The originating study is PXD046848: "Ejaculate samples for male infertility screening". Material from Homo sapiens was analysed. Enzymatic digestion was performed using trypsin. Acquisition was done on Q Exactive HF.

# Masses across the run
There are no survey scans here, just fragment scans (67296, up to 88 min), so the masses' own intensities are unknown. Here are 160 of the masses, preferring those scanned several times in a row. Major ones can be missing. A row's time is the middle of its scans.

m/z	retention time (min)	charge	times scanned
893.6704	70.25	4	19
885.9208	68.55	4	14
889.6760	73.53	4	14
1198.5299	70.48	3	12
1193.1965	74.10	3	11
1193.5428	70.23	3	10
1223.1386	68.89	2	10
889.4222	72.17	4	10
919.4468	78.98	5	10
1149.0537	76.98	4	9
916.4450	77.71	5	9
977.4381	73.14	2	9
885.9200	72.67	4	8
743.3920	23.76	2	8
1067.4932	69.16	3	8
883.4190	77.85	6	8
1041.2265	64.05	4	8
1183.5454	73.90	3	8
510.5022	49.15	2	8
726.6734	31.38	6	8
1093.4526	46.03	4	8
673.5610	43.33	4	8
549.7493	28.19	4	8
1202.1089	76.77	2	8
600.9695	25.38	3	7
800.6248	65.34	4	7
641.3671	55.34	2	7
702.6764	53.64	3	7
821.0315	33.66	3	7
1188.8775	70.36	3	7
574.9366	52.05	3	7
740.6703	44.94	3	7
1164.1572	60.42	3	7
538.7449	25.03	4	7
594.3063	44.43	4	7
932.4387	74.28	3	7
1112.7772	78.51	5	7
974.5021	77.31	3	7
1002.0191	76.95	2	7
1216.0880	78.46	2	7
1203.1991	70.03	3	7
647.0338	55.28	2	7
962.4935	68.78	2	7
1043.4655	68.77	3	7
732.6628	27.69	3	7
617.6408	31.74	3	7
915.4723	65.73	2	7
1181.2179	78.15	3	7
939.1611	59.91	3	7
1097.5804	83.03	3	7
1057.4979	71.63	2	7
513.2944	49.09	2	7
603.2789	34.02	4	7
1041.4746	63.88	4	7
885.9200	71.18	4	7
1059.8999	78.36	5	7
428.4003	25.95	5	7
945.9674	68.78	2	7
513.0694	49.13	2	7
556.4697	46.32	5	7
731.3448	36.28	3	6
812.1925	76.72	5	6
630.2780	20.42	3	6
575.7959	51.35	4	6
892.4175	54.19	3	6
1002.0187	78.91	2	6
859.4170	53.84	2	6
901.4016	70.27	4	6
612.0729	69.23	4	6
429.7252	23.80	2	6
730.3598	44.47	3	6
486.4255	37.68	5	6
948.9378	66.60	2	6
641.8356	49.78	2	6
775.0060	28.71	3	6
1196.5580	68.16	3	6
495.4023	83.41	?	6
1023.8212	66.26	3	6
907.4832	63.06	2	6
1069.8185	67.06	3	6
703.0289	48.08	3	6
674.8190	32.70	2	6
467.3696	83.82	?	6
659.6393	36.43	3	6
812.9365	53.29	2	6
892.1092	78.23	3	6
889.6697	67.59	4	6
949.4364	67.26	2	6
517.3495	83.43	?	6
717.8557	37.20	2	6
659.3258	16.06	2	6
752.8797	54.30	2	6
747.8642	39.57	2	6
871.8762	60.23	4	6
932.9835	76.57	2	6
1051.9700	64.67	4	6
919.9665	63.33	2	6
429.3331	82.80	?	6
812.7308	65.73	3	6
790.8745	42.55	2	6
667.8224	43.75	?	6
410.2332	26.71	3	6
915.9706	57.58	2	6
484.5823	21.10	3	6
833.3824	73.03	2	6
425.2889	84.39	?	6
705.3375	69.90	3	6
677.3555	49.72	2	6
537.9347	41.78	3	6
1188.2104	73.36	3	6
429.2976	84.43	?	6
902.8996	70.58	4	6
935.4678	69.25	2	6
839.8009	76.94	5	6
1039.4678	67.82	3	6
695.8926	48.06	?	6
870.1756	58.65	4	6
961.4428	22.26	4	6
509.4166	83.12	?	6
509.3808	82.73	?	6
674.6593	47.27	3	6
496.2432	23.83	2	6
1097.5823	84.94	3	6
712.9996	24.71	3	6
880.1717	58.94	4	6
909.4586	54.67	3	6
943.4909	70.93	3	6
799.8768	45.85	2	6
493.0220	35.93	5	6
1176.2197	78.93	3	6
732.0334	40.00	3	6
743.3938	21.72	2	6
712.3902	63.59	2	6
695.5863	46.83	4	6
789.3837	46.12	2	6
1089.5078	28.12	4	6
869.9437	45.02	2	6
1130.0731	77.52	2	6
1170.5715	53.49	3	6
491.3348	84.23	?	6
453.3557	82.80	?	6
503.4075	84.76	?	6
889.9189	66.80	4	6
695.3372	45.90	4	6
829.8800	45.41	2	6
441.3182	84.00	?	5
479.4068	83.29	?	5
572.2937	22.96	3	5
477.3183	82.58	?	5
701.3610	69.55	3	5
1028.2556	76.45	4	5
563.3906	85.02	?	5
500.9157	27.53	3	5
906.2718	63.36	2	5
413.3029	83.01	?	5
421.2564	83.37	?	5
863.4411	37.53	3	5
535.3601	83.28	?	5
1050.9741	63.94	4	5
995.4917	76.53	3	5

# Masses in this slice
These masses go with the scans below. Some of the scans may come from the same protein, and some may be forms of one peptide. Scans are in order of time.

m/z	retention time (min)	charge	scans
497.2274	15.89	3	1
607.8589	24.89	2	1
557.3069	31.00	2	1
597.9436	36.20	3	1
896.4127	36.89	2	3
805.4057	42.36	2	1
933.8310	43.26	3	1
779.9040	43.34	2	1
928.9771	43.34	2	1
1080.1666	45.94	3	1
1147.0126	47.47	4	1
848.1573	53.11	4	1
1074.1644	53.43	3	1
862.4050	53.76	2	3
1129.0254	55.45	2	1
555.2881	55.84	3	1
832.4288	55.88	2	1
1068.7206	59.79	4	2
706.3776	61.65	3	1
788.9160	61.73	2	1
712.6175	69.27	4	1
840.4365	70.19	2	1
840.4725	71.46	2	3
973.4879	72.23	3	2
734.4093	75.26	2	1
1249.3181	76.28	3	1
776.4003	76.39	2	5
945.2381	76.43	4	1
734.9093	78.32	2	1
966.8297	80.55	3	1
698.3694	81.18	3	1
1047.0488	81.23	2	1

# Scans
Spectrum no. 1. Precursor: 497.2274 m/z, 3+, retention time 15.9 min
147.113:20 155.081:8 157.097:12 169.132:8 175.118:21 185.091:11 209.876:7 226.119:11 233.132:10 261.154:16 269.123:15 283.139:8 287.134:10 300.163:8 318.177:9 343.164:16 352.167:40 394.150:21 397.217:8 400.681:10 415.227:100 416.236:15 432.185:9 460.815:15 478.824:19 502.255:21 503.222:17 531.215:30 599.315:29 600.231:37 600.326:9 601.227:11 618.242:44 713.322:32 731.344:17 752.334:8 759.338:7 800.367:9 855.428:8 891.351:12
Possible identities:
#1 C[Pyro-carbamidomethyl]LHHSIC[Carbamidomethyl]PSPGNK [fair, 70%]
Protein: A-kinase anchor protein 4 (AKAP4, Q5JQC9), if the peptide is right
Explained peaks:
415.227: y4
618.242: b5
600.231: b5-H2O
713.322: b6-H2O
531.215: b4
599.315: y6
394.150: b3
502.255: y5
147.113: y1
261.154: y2
269.123: PGN internal
891.351: b7
157.097: PS-CO internal
185.091: PS internal
318.177: y3
397.217: y4-H2O
300.163: y6++
155.081: PG internal
759.338: y7

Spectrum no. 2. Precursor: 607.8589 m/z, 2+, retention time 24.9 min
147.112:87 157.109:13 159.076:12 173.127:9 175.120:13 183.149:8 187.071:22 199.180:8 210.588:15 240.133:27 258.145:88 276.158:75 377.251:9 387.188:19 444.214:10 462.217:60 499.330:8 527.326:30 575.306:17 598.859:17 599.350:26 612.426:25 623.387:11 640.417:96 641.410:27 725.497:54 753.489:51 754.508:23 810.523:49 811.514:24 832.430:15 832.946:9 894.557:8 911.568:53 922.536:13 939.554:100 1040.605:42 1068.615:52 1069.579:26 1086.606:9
Possible identities:
#1 RLVSALIGEEK [firm, 99%]
Protein: A-kinase anchor protein 4 (AKAP4, Q5JQC9)
Explained peaks:
939.554: b9
640.417: b6
258.145: y2-H2O
147.112: y1
276.158: y2
462.217: y4
725.497: a7
911.568: a9
1068.615: b10
753.489: b7
810.523: b8
1040.605: y10-H2O
527.326: b5
599.350: p-NH3++
187.071: GE internal
387.188: y3-H2O
575.306: y5
598.859: p-H2O++
922.536: b9-NH3
159.076: SA internal
623.387: b6-NH3
444.214: y4-H2O
377.251: b7++
499.330: a5

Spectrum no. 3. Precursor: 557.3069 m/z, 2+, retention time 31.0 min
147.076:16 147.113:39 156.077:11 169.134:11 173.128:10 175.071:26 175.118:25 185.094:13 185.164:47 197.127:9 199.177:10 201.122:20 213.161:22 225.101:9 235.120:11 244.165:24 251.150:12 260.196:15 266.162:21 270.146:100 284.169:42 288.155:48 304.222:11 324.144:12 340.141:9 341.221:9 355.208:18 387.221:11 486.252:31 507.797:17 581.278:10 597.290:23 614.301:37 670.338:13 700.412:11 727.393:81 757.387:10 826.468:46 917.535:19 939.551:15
Possible identities:
#1 SSLVIQMAHK [firm, 99%]
Protein: A-kinase anchor protein 4 (AKAP4, Q5JQC9)
Explained peaks:
270.146: b3-H2O
727.393: y6
288.155: b3
185.164: LV-CO internal
826.468: y7
284.169: y2
147.113: y1
614.301: y5
486.252: y4
175.071: b2
597.290: y5-NH3
213.161: LV internal
266.162: y2-H2O
201.122: SL internal
355.208: y3
147.076: a2
939.551: y8
387.221: b4
173.128: SL-CO internal
340.141: MAH internal

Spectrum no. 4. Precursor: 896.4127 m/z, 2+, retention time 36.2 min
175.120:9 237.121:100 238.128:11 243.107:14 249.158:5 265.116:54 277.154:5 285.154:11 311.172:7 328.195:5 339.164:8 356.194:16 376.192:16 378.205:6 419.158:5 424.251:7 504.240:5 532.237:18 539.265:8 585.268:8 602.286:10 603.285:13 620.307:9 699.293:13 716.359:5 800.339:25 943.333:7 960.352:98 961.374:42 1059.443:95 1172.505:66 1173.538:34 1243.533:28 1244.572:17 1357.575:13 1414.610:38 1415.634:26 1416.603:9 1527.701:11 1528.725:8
Possible identities:
#1 TYLGNALVC[Carbamidomethyl]TC[Carbamidomethyl]YGGSR [firm, 99%]
Protein: Fibronectin (FN1, P02751)
Explained peaks:
237.121: a2
960.352: y8
1059.443: y9
1172.505: y10
265.116: b2
1414.610: y13
1243.533: y11
800.339: y7
532.237: b5-NH3
356.194: LGNA internal
376.192: y4
243.107: GNA internal
1357.575: y12
699.293: y6
603.285: b6-NH3
285.154: LGN internal
1527.701: y14
602.286: b6-H2O
620.307: b6
1416.603: b12
175.120: y1
539.265: y5
943.333: y8-NH3
378.205: b3
249.158: YL-CO internal
277.154: YL internal
716.359: b7-NH3

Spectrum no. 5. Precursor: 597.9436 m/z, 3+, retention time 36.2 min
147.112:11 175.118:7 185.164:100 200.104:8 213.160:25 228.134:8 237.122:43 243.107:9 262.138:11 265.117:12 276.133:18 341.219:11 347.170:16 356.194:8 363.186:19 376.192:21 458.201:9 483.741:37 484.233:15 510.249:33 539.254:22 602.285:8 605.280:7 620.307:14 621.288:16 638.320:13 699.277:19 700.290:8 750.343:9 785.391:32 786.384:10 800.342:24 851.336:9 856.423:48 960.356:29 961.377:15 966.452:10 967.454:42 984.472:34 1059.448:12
Same neutral mass as scan 4, in a different charge state and at about the same time. Recurring here: that scan's b6, y1, y4, y5, y6, y7, y8 and y9.
Possible identities:
#1 TYLGNALVC[Carbamidomethyl]TC[Carbamidomethyl]YGGSR [firm, 99%]
Protein: Fibronectin (FN1, P02751)
Explained peaks:
237.122: a2
960.356: y8
800.342: y7
539.254: y5
376.192: y4
699.277: y6
620.307: b6
1059.448: y9
265.117: b2
243.107: GNA internal
602.285: b6-H2O
356.194: LGNA internal
175.118: y1
Probable co-eluting peptide: LVQAFQFTDK (2+, m/z 598.81): y1 147.112, b2 213.160, y2 262.138, b3 341.219, y3 363.186, y4 510.249, y8 984.472

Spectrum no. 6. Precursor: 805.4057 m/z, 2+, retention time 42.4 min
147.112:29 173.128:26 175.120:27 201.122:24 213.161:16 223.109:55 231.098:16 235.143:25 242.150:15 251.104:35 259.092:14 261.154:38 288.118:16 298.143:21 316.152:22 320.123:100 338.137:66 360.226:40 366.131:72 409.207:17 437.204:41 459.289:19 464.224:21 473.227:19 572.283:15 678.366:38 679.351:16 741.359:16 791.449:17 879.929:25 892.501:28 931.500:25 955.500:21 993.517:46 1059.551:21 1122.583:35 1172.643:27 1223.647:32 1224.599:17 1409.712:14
Possible identities:
#1 VTDATETTITISW[Oxidation]R [fair, 75%]
Protein: Fibronectin (FN1, P02751), if the peptide is right
Explained peaks:
993.517: y8
678.366: y5
1122.583: y9
1223.647: y10
892.501: y7
175.120: y1
173.128: a2
201.122: b2
316.152: b3
298.143: b3-H2O
464.224: y3
791.449: y6
1409.712: y12

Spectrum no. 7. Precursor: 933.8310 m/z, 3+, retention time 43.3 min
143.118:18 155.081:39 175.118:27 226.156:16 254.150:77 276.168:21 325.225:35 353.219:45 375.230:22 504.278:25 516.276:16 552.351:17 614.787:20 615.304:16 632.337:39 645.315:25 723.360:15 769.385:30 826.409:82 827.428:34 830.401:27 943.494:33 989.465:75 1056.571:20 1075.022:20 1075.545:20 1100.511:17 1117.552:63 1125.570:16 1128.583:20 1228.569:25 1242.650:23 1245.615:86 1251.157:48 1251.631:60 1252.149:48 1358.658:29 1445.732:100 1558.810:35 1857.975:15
Possible identities:
#1 GLKPGVVYEGQLISIQQYGHQEVTR [firm, 99%]
Protein: Fibronectin (FN1, P02751)
Explained peaks:
1445.732: y12
1245.615: y10
826.409: y7
254.150: PGV internal
989.465: y8
1117.552: y9
1251.157: y22++
353.219: PGVV internal
155.081: PG internal
632.337: y5
1558.810: y13
827.428: y14-H2O++
769.385: y6
1358.658: y11
175.118: y1
1228.569: y10-NH3
504.278: y4
1242.650: y22-NH3++
375.230: y3
276.168: y2
614.787: y10-NH3++
1128.583: b11
1075.022: y18++
143.118: a2
1100.511: y9-NH3
552.351: b6
226.156: KP internal
615.304: y5-NH3
723.360: y12++

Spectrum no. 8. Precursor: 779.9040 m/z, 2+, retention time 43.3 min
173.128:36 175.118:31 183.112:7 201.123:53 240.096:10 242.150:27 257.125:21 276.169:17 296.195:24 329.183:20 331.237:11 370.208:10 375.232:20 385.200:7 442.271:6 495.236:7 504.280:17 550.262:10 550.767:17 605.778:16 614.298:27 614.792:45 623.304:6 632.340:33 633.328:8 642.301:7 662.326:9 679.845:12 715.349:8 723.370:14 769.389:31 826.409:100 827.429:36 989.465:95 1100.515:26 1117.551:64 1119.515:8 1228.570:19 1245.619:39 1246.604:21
Relative to scan 7, this peptide measures about 1240.68 Da lighter. Shared peaks include scan 7's y4, y5, y6, y7, y8, y9, y10 and y12++.
Possible identities:
#1 ISIQQYGHQEVTR [firm, 99%]
Protein: Fibronectin (FN1, P02751)
Explained peaks:
826.409: y7
989.465: y8
1117.551: y9
201.123: b2
614.792: y10-NH3++
1245.619: y10
173.128: a2
632.340: y5
175.118: y1
769.389: y6
242.150: IQ internal
614.298: y10-H2O++
1100.515: y9-NH3
296.195: b3-H2O
257.125: QQ internal
375.232: y3
329.183: SIQ internal
1228.570: y10-NH3
276.169: y2
504.280: y4
550.767: y9-NH3++
723.370: y12++
679.845: y11++
370.208: IQQ internal
550.262: y9-H2O++
633.328: b11-H2O++
495.236: y8++
385.200: y6++
183.112: b2-H2O
623.304: y10++
442.271: b4

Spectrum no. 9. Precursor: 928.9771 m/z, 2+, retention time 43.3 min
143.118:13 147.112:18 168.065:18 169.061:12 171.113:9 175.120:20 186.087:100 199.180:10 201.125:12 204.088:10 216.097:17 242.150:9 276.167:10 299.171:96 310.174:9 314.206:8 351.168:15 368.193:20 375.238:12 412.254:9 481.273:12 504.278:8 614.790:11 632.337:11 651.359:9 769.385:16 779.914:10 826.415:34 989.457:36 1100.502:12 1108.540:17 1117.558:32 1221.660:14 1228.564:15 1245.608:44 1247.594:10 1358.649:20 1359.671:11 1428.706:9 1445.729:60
Compared with scan 8, the neutral mass is about 298.15 Da heavier. The peaks in common include that scan's y2, y3, y4, y5, y6, y7, y9 and y10.
Possible identities:
#1 GQLISIQQYGHQEVTR [firm, 99%]
Protein: Fibronectin (FN1, P02751)
Explained peaks:
186.087: b2
299.171: b3
1445.729: y12
1245.608: y10
826.415: y7
1117.558: y9
175.120: y1
769.385: y6
1228.564: y10-NH3
375.238: y3
1100.502: y9-NH3
481.273: b5-H2O
169.061: b2-NH3
201.125: IS internal
614.790: y10-NH3++
632.337: y5
276.167: y2
779.914: y13++
1428.706: y12-NH3
412.254: b4
242.150: QL internal
504.278: y4
314.206: LIS internal

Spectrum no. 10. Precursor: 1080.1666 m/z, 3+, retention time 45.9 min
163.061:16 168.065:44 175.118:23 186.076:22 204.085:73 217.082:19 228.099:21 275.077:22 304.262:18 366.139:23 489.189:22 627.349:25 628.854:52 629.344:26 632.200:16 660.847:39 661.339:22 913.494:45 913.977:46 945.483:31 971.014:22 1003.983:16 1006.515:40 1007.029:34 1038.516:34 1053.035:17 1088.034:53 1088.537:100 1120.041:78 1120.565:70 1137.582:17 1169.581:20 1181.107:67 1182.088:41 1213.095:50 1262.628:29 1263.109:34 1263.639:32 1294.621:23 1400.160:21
Possible identities:
#1 ASSENC[Carbamidomethyl]YSVYADQVNIDYLM[Oxidation]NRPQNLR picked at isotope +2 [good, 90%]
Protein: A-kinase anchor protein 4 (AKAP4, Q5JQC9)
Explained peaks:
1120.041: y18++
1213.095: y20++
1006.515: y17-CH4SO++
660.847: y10++
1038.516: y17++
945.483: y15++
1262.628: y21-CH4SO++
627.349: y5
1294.621: y21++
175.118: y1
489.189: b5
228.099: b3-H2O
1169.581: y19++
1137.582: y19-CH4SO++
632.200: b6-NH3

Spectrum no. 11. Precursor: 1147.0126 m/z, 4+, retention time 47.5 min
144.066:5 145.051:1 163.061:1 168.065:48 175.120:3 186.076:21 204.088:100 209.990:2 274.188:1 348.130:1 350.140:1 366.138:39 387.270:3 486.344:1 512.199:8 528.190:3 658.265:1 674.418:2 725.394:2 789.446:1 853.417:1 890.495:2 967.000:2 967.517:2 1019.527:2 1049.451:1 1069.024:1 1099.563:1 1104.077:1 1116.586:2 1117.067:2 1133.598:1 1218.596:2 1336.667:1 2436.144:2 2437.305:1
Possible identities: not identified

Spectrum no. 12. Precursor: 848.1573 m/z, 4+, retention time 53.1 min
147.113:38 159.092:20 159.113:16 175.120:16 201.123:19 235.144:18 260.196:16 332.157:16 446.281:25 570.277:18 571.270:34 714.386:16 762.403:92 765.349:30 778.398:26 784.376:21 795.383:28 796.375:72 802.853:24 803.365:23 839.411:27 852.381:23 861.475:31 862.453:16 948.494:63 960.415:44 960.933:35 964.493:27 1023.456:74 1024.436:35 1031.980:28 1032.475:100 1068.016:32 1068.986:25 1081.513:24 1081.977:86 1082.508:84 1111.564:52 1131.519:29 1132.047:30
Possible identities:
#1 QPQPHPQPPPYGHC[Carbamidomethyl]VTDSGVVYSVGMQWLK [tentative, 60%]
Protein: Fibronectin (FN1, P02751), if the peptide is right
Explained peaks:
1032.475: b19-NH3++
762.403: y6
1081.977: b20-NH3++
796.375: b7-NH3
948.494: y8
1111.564: y9
960.415: b17-NH3++
147.113: y1
571.270: b5-NH3
861.475: y7
1131.519: b21-NH3++
1031.980: b19-H2O++
795.383: b7-H2O
446.281: y3
1081.513: b20-H2O++
802.853: b14-NH3++
852.381: b15-NH3++
159.092: imm. W
201.123: VT internal
570.277: b5-H2O
260.196: y2

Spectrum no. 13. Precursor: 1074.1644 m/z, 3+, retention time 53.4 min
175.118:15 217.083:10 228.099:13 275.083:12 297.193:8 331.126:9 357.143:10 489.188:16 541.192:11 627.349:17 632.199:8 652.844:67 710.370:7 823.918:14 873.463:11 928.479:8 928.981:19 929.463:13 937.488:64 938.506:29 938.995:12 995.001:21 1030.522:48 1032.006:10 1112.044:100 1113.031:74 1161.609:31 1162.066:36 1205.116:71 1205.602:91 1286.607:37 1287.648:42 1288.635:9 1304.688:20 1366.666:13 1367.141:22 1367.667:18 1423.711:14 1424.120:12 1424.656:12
Possible identities:
#1 ASSENC[Carbamidomethyl]YSVYADQVNIDYLMNRPQNLR [firm, 99%]
Protein: A-kinase anchor protein 4 (AKAP4, Q5JQC9)
Explained peaks:
1112.044: y18++
1205.116: y20++
652.844: y10++
937.488: y15++
1030.522: y17++
1287.648: y10-NH3
1161.609: y19++
995.001: y16++
1304.688: y10
928.981: y15-NH3++
627.349: y5
489.188: b5
175.118: y1
823.918: y13++
1366.666: y22++
228.099: b3-H2O
275.083: NC[Carbamidomethyl] internal
873.463: y14++
217.083: SE internal
357.143: b4-H2O
331.126: SEN internal
632.199: b6-NH3
928.479: y15-H2O++
710.370: y11++

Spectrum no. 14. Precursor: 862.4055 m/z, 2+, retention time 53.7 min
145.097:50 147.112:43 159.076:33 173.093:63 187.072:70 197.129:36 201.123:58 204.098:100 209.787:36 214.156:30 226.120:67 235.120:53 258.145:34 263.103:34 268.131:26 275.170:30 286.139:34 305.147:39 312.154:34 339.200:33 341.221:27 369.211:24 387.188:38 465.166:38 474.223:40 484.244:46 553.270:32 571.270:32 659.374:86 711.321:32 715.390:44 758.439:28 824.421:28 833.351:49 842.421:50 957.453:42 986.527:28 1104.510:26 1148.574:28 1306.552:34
Possible identities:
#1 TGLDSPTGIDFSDITAN [firm, 99%]
Protein: Fibronectin (FN1, P02751)
Explained peaks:
204.098: y2
187.072: y2-NH3
842.421: b9
957.453: b10
474.223: b5
305.147: y3
387.188: b4
286.139: GLD internal
159.076: b2
571.270: b6
711.321: b8-H2O
553.270: b6-H2O
824.421: b9-H2O
1104.510: b11
369.211: PTGI internal

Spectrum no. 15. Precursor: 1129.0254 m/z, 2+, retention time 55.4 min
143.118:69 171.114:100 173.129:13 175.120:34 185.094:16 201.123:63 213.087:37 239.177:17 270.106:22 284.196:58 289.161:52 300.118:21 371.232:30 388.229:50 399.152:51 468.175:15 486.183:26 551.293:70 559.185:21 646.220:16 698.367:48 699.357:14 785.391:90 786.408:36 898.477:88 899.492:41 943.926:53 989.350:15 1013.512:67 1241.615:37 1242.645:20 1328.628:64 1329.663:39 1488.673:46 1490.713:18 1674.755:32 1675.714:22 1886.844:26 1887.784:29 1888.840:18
Possible identities:
#1 AVISPDGEC[Carbamidomethyl]SIDDLSFYVNR [firm, 99%]
Protein: A-kinase anchor protein 4 (AKAP4, Q5JQC9)
Explained peaks:
171.114: b2
785.391: y6
898.477: y7
551.293: y4
143.118: a2
1013.512: y8
1328.628: y11
201.123: IS internal
284.196: b3
943.926: y16++
289.161: y2
399.152: PDGE internal
388.229: y3
698.367: y5
1488.673: y12
213.087: PD internal
1241.615: y10
175.120: y1
1674.755: y14
371.232: b4
1886.844: y16
270.106: PDG internal
300.118: SPD internal
559.185: PDGEC[Carbamidomethyl] internal
185.094: SP internal
173.129: IS-CO internal

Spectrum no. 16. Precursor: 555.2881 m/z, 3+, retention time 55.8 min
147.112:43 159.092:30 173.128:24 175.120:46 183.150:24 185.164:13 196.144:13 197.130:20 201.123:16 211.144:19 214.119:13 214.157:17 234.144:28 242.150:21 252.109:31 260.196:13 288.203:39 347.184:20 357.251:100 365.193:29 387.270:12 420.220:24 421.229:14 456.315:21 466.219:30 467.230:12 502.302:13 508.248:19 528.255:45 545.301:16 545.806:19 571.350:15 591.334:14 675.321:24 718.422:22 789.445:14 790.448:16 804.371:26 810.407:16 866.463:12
Possible identities:
#1 HNLYFEAAFDVPLK [firm, 99%]
Protein: Biotinidase (BTD, P43251)
Explained peaks:
357.251: y3
528.255: b4
147.112: y1
252.109: b2
365.193: b3
804.371: b6
183.150: PL-CO internal
675.321: b5
718.422: y6
456.315: y4
347.184: b3-H2O
197.130: VP internal
211.144: PL internal
571.350: y5
789.445: y7
260.196: y2

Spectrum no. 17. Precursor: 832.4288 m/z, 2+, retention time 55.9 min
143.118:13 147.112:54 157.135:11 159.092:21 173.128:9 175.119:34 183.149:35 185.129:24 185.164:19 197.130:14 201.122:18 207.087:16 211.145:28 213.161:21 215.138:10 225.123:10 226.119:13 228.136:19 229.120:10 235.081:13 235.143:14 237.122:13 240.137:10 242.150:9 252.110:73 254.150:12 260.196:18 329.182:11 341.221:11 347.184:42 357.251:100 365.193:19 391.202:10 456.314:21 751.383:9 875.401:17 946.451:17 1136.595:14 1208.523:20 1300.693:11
Same neutral mass as scan 16, at another charge and at about the same time. Shared peaks include that scan's b2, b3, y1, y2, y3 and y4.
Possible identities:
#1 HNLYFEAAFDVPLK [firm, 99%]
Protein: Biotinidase (BTD, P43251)
Explained peaks:
357.251: y3
252.110: b2
147.112: y1
347.184: b3-H2O
183.149: PL-CO internal
211.145: PL internal
456.314: y4
1208.523: b10
365.193: b3
260.196: y2
875.401: b7
946.451: b8
197.130: VP internal
1136.595: y10
235.081: b2-NH3

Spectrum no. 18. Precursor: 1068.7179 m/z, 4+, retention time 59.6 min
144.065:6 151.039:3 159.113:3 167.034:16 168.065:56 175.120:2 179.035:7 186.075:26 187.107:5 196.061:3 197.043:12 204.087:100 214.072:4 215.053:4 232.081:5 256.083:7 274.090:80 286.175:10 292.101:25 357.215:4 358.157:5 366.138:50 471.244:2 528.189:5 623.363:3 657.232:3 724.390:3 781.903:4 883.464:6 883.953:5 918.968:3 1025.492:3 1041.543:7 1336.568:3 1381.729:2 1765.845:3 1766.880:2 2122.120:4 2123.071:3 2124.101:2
Possible identities: unidentified

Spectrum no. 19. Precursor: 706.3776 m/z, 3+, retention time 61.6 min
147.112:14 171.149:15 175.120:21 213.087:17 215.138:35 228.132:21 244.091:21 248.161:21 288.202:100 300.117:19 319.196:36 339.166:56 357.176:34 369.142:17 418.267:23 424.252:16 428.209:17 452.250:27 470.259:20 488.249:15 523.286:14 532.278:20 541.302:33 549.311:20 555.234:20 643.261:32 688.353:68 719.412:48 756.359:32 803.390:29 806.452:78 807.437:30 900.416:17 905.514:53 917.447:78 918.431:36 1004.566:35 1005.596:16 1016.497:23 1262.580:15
Possible identities:
#1 EINLAPDSSSVVVSGLMVATK [firm, 99%]
Protein: Fibronectin (FN1, P02751)
Explained peaks:
806.452: y8
339.166: b3-H2O
905.514: y9
719.412: y7
319.196: y3
215.138: a2
1004.566: y10
357.176: b3
541.302: b5
452.250: b4-H2O
418.267: y4
228.132: IN internal
248.161: y2
549.311: y5
532.278: y5-NH3
470.259: b4
300.117: PDS internal
213.087: PD internal
147.112: y1
523.286: b5-H2O

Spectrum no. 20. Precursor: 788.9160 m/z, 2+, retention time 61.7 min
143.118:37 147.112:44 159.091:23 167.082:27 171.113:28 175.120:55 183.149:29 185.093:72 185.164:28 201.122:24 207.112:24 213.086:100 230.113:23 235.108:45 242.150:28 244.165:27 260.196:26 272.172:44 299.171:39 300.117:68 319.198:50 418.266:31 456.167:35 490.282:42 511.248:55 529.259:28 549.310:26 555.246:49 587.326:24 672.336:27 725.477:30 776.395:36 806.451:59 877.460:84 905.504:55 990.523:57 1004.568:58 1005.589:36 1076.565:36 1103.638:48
Against scan 19, this peptide measures about 540.29 Da lighter. The peaks in common include scan 19's y1, y3, y4, y5, y8, y9 and y10.
Possible identities:
#1 PDSSSVVVSGLMVATK [firm, 99%]
Protein: Fibronectin (FN1, P02751)
Explained peaks:
213.086: b2
185.093: a2
300.117: b3
806.451: y8
1004.568: y10
905.504: y9
319.198: y3
555.246: b6-H2O
1103.638: y11
147.112: y1
143.118: GL-CO internal
456.167: b5-H2O
418.266: y4
171.113: GL internal
549.310: y5
587.326: y12-NH3++

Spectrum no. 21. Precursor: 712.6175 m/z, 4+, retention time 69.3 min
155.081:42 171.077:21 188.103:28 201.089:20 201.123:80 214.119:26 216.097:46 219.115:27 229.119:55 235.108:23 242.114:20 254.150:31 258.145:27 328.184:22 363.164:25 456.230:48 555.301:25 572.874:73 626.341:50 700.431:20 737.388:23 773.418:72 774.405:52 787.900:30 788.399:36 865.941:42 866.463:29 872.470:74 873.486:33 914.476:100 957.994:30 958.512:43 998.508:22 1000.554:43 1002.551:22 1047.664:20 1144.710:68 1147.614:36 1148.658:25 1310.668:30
Possible identities:
#1 NTFAEVTGLSPGVTYYFKVFAVSHGR [firm, 99%]
Protein: Fibronectin (FN1, P02751)
Explained peaks:
914.476: y16++
201.123: VT internal
872.470: y8
773.418: y7
229.119: EV internal
626.341: y6
456.230: y4
216.097: b2
1000.554: y9
865.941: y15++
155.081: PG internal
788.399: y13++ M+1
254.150: PGV internal
957.994: y17++
787.900: y13++
188.103: a2
258.145: VTG internal
363.164: b3
555.301: y5
737.388: y12++
242.114: SPG internal

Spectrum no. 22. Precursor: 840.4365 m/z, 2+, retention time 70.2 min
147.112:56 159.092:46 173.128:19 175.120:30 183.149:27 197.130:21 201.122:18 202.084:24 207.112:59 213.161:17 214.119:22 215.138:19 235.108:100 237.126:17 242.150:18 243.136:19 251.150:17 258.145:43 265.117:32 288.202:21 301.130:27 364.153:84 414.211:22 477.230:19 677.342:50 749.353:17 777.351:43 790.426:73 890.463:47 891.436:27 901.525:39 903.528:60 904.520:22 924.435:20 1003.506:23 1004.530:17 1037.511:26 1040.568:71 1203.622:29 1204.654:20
Possible identities:
#1 YAELYHIISSNLEK [firm, 99%]
Protein: Proteasome activator complex subunit 2 (PSME2, Q9UL46)
Explained peaks:
235.108: b2
364.153: b3
790.426: y7
1040.568: y9
903.528: y8
207.112: a2
147.112: y1
677.342: y6
258.145: y2-H2O
777.351: b6
1203.622: y10
301.130: YH internal
1003.506: b8
414.211: LYH internal
173.128: IS-CO internal
477.230: b4
201.122: IS internal
749.353: a6
251.150: HI internal

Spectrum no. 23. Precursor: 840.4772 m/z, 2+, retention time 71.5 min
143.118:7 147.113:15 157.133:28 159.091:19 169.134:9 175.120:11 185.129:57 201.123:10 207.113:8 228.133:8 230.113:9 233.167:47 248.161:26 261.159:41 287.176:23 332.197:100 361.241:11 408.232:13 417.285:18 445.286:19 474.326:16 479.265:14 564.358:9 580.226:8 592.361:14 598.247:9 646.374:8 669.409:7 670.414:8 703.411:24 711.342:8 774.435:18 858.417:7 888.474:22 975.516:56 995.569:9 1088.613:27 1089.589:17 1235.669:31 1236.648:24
Possible identities:
#1 AIFIFLSNAGGDLITK [good, 90%]
Protein: Torsin-1B (TOR1B, O14657)
Explained peaks:
332.197: b3
185.129: b2
975.516: y10
233.167: IF-CO internal
261.159: IF internal
1235.669: y12
157.133: a2
1088.613: y11
248.161: y2
703.411: y7
888.474: y9
445.286: b4
774.435: y8
417.285: a4
474.326: y4
147.113: y1
592.361: b5
408.232: FIF internal
361.241: y3
201.123: LS internal
564.358: a5
646.374: y6

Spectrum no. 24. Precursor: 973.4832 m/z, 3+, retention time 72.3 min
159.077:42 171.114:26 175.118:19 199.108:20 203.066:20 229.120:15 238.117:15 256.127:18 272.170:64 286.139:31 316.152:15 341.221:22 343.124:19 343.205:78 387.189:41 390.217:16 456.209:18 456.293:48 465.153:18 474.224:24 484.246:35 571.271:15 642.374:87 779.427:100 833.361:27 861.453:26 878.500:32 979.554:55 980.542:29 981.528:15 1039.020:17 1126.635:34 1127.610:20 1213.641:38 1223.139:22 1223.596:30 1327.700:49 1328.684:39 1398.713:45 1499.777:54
Relative to scan 14, this peptide measures about 1194.63 Da heavier. Shared peaks include scan 14's b2, b4, b5 and b6. Moved by the same mass: that scan's y2 to 1398.713 (y12 here), y3 to 1499.777 (y13 here).
Possible identities:
#1 TGLDSPTGIDFSDITANSFTVHWIAPR [firm, 99%]
Protein: Fibronectin (FN1, P02751)
Explained peaks:
779.427: y6
642.374: y5
343.205: y3
272.170: y2
979.554: y8
1499.777: y13
1327.700: y11
456.293: y4
1398.713: y12
159.077: b2
387.189: b4
1213.641: y10
1126.635: y9
878.500: y7
286.139: GLD internal
171.114: GL internal
474.224: b5
203.066: DS internal
199.108: PT internal
175.118: y1
256.127: PTG internal
456.209: b5-H2O
1039.020: y18++
390.217: y6++
229.120: LD internal
238.117: PTG-H2O internal
571.271: b6
316.152: LDS internal

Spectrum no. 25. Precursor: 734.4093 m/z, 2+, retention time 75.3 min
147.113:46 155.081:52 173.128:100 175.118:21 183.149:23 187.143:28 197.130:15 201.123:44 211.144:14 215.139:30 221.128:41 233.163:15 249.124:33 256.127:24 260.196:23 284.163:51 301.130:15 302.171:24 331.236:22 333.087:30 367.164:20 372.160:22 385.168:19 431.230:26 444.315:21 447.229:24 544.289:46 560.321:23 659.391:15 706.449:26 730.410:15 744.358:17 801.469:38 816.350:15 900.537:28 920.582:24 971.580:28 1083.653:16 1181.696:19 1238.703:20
Possible identities:
#1 PGTEYTIYVIALK [firm, 99%]
Protein: Fibronectin (FN1, P02751)
Explained peaks:
155.081: b2
147.113: y1
706.449: y6
920.582: y8
256.127: b3
260.196: y2
331.236: y3
444.315: y4
367.164: b4-H2O
385.168: b4
744.358: b7-H2O
1083.653: y9

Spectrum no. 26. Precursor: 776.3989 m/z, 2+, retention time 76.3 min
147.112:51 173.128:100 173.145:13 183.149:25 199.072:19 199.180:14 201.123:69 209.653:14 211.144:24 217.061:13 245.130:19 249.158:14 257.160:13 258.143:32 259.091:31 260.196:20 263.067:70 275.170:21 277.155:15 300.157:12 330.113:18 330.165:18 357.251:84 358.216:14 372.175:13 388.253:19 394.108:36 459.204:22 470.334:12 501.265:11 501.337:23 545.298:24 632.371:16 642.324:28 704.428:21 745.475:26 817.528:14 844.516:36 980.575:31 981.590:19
Possible identities:
#1 M[Oxidation]DMSNIVLMLIQK [firm, 98%]
Protein: A-kinase anchor protein 4 (AKAP4, Q5JQC9)
Explained peaks:
263.067: b2
147.112: y1
394.108: b3
844.516: y7
258.143: y2-NH3
745.475: y6
501.337: y4
275.170: y2
388.253: y3
199.072: b2-CH4SO
632.371: y5
358.216: LML internal
257.160: y2-H2O
Probable co-eluting peptide: SLEEIYLFSLPIK (2+, m/z 776.44): b2 201.123, y2 260.196, b3 330.165, b4 459.204, y4 470.334, y6 704.428, y8 980.575

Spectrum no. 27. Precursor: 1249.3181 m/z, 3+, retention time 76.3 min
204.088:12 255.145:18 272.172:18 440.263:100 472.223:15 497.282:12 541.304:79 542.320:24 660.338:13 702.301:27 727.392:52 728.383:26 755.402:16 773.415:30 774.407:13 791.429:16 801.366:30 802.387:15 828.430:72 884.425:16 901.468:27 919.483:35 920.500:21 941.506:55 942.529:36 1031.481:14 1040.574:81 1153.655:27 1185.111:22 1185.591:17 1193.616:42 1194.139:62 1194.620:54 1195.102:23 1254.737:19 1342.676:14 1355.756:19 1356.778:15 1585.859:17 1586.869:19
Possible identities:
#1 ATGVFTTLQPGSSIPPYNTEVTETTIVITWTPAPR [good, 90%]
Protein: Fibronectin (FN1, P02751)
Explained peaks:
440.263: y4
1040.574: y9
541.304: y5
828.430: y7
941.506: y8
727.392: y6
1193.616: y21++
919.483: b9
773.415: b8-H2O
1153.655: y10
901.468: b9-H2O
1185.111: y21-NH3++
1355.756: y12
1586.869: y14 M+1
1254.737: y11
272.172: y2
255.145: y2-NH3
1585.859: y14
791.429: b8
1342.676: b14-H2O
660.338: b7-H2O

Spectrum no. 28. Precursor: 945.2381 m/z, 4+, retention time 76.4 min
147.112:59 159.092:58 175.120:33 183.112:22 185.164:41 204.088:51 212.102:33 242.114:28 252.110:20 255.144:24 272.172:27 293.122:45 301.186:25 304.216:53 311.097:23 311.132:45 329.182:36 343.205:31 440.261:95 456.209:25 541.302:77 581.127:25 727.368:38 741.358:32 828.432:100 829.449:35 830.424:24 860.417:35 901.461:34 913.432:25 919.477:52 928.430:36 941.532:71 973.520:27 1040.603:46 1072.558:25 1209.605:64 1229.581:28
Possible identities:
#1 ATGVFTTLQPGSSIPPYNTEVTETTIVITW[Dioxidation]TPAPR [tentative, 40%]
Protein: Fibronectin (FN1, P02751), if the peptide is right
Explained peaks:
440.261: y4
541.302: y5
1209.605: y21++
159.092: imm. W
919.477: b9
329.182: b4
860.417: y7
901.461: b9-H2O
175.120: y1
212.102: b3-H2O
741.358: y6-H2O
343.205: y3
242.114: PGS internal
272.172: y2
973.520: y8
301.186: a4
1072.558: y9
255.144: y2-NH3

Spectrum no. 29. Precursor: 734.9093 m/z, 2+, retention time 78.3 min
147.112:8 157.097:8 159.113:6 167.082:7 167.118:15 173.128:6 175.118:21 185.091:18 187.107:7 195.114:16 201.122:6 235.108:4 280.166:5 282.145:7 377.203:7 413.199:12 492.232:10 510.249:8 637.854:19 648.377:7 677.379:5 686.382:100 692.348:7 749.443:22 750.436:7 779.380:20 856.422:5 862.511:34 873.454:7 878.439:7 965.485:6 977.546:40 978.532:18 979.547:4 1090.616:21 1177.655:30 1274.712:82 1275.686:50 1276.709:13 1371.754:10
Possible identities:
#1 PPPSIDLTNFLVR [firm, 99%]
Protein: Fibronectin (FN1, P02751)
Explained peaks:
686.382: y12++
1274.712: y11
977.546: y8
862.511: y7
1177.655: y10
749.443: y6
1090.616: y9
175.118: y1
637.854: y11++
185.091: PS internal
195.114: b2
167.118: a2
1276.709: b12-H2O
413.199: PSID internal
1371.754: y12
157.097: PS-CO internal
282.145: PPS internal
167.082: PS-H2O internal
648.377: y5
201.122: SI internal
173.128: SI-CO internal
677.379: y12-H2O++

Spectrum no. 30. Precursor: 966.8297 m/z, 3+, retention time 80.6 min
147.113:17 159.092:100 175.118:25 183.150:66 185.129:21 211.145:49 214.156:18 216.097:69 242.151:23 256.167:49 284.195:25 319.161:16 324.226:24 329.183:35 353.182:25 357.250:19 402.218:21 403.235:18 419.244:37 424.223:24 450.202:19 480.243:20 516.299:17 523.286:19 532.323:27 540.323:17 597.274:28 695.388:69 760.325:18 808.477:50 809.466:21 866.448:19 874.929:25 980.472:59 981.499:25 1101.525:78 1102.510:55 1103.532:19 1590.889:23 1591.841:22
Possible identities:
#1 QLQAVLQWIAASQFNVPMLYFMGDK [good, 90%]
Protein: A-kinase anchor protein 4 (AKAP4, Q5JQC9)
Explained peaks:
159.092: imm. W
1101.525: y9
256.167: IAA internal
597.274: y5
353.182: b3-NH3
284.195: AVL internal
424.223: b4-NH3
242.151: b2
450.202: y4
523.286: b5-NH3
760.325: y6
214.156: a2
147.113: y1
540.323: b5
319.161: y3

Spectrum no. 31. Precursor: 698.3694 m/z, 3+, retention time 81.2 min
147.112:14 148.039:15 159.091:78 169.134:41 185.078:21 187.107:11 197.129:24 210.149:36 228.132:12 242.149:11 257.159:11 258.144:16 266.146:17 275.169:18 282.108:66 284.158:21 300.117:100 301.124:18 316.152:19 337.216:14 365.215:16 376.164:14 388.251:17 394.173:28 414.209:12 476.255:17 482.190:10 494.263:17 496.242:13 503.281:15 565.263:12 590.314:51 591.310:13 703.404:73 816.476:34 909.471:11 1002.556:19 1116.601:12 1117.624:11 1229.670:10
Possible identities:
#1 [Gln->pyro-Glu]-QAPSDPVSVLNWLLSDLQK [firm, 99%]
Protein: A-kinase anchor protein 4 (AKAP4, Q5JQC9)
Explained peaks:
300.117: PSD internal
159.091: imm. W
703.404: y6
282.108: PSD-H2O internal
590.314: y5
816.476: y7
284.158: PVS internal
1002.556: y8
275.169: y2
266.146: PVS-H2O internal
388.251: y3
258.144: y2-NH3
503.281: y4
147.112: y1
1116.601: y9
414.209: LNW internal
257.159: y2-H2O
482.190: b5
1229.670: y10

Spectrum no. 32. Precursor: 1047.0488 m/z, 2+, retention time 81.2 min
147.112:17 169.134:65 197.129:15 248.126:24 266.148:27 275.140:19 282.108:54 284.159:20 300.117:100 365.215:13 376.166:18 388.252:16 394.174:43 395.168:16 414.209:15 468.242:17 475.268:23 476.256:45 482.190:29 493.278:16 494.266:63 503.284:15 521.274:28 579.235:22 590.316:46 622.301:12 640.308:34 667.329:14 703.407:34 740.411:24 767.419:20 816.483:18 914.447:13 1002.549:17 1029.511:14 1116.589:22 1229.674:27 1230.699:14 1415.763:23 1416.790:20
The same neutral mass as scan 31, at another charge and at about the same time. Recurring here: scan 31's y3, y4, y5, y6, y7, y8, y9 and y10.
Possible identities:
#1 [Gln->pyro-Glu]-QAPSDPVSVLNWLLSDLQK [firm, 99%]
Protein: A-kinase anchor protein 4 (AKAP4, Q5JQC9)
Explained peaks:
300.117: PSD internal
282.108: PSD-H2O internal
590.316: y5
703.407: y6
482.190: b5
1229.674: y10
266.148: PVS-H2O internal
1415.763: y12
1116.589: y9
579.235: b6
284.159: PVS internal
816.483: y7
1002.549: y8
147.112: y1
388.252: y3
503.284: y4
414.209: LNW internal

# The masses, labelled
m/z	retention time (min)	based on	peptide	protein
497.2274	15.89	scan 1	C[Pyro-carbamidomethyl]LHHSIC[Carbamidomethyl]PSPGNK (uncertain)	AKAP4, if the peptide is right
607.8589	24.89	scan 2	RLVSALIGEEK	AKAP4
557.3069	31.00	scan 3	SSLVIQMAHK	AKAP4
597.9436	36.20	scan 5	TYLGNALVC[Carbamidomethyl]TC[Carbamidomethyl]YGGSR	FN1
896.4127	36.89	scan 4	TYLGNALVC[Carbamidomethyl]TC[Carbamidomethyl]YGGSR	FN1
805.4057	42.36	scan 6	VTDATETTITISW[Oxidation]R (uncertain)	FN1, if the peptide is right
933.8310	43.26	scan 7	GLKPGVVYEGQLISIQQYGHQEVTR	FN1
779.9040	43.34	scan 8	ISIQQYGHQEVTR	FN1
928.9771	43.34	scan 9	GQLISIQQYGHQEVTR	FN1
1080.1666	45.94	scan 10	ASSENC[Carbamidomethyl]YSVYADQVNIDYLM[Oxidation]NRPQNLR picked at isotope +2	AKAP4
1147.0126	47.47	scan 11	not assigned	-
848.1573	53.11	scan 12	QPQPHPQPPPYGHC[Carbamidomethyl]VTDSGVVYSVGMQWLK (uncertain)	FN1, if the peptide is right
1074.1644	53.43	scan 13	ASSENC[Carbamidomethyl]YSVYADQVNIDYLMNRPQNLR	AKAP4
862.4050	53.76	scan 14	TGLDSPTGIDFSDITAN	FN1
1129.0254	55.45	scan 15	AVISPDGEC[Carbamidomethyl]SIDDLSFYVNR	AKAP4
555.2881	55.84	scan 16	HNLYFEAAFDVPLK	BTD
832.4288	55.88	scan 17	HNLYFEAAFDVPLK	BTD
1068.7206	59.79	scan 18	not assigned	-
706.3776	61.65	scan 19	EINLAPDSSSVVVSGLMVATK	FN1
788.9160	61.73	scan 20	PDSSSVVVSGLMVATK	FN1
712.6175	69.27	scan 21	NTFAEVTGLSPGVTYYFKVFAVSHGR	FN1
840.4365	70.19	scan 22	YAELYHIISSNLEK	PSME2
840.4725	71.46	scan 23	AIFIFLSNAGGDLITK	TOR1B
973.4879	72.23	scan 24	TGLDSPTGIDFSDITANSFTVHWIAPR	FN1
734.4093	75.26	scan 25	PGTEYTIYVIALK	FN1
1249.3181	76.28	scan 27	ATGVFTTLQPGSSIPPYNTEVTETTIVITWTPAPR	FN1
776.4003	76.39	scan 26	M[Oxidation]DMSNIVLMLIQK	AKAP4
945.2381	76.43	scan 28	ATGVFTTLQPGSSIPPYNTEVTETTIVITW[Dioxidation]TPAPR (only a guess)	FN1, if the peptide is right
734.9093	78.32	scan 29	PPPSIDLTNFLVR	FN1
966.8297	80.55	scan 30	QLQAVLQWIAASQFNVPMLYFMGDK	AKAP4
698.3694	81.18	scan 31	[Gln->pyro-Glu]-QAPSDPVSVLNWLLSDLQK	AKAP4
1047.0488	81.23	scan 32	[Gln->pyro-Glu]-QAPSDPVSVLNWLLSDLQK	AKAP4

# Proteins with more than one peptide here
- Scans 2, 3, 10, 13, 15, 26, 30, 31 and 32: 7 peptides of A-kinase anchor protein 4 (AKAP4, Q5JQC9). These scans cover residues 102-120, 150-176, 204-223, 225-234, 429-439, 624-636 and 773-797 of its 854 residues. Scan 1 may belong here too.
- Scans 4, 5, 7, 8, 9, 14, 19, 20, 21, 24, 25, 27 and 29: 12 peptides of Fibronectin (FN1, P02751). These scans cover residues 68-83, 670-694, 959-984, 1078-1112, 1380-1392, 1447-1473, 1858-1878 and 2056-2068 of its 2477 residues. Scans 6, 12 and 28 may belong here too.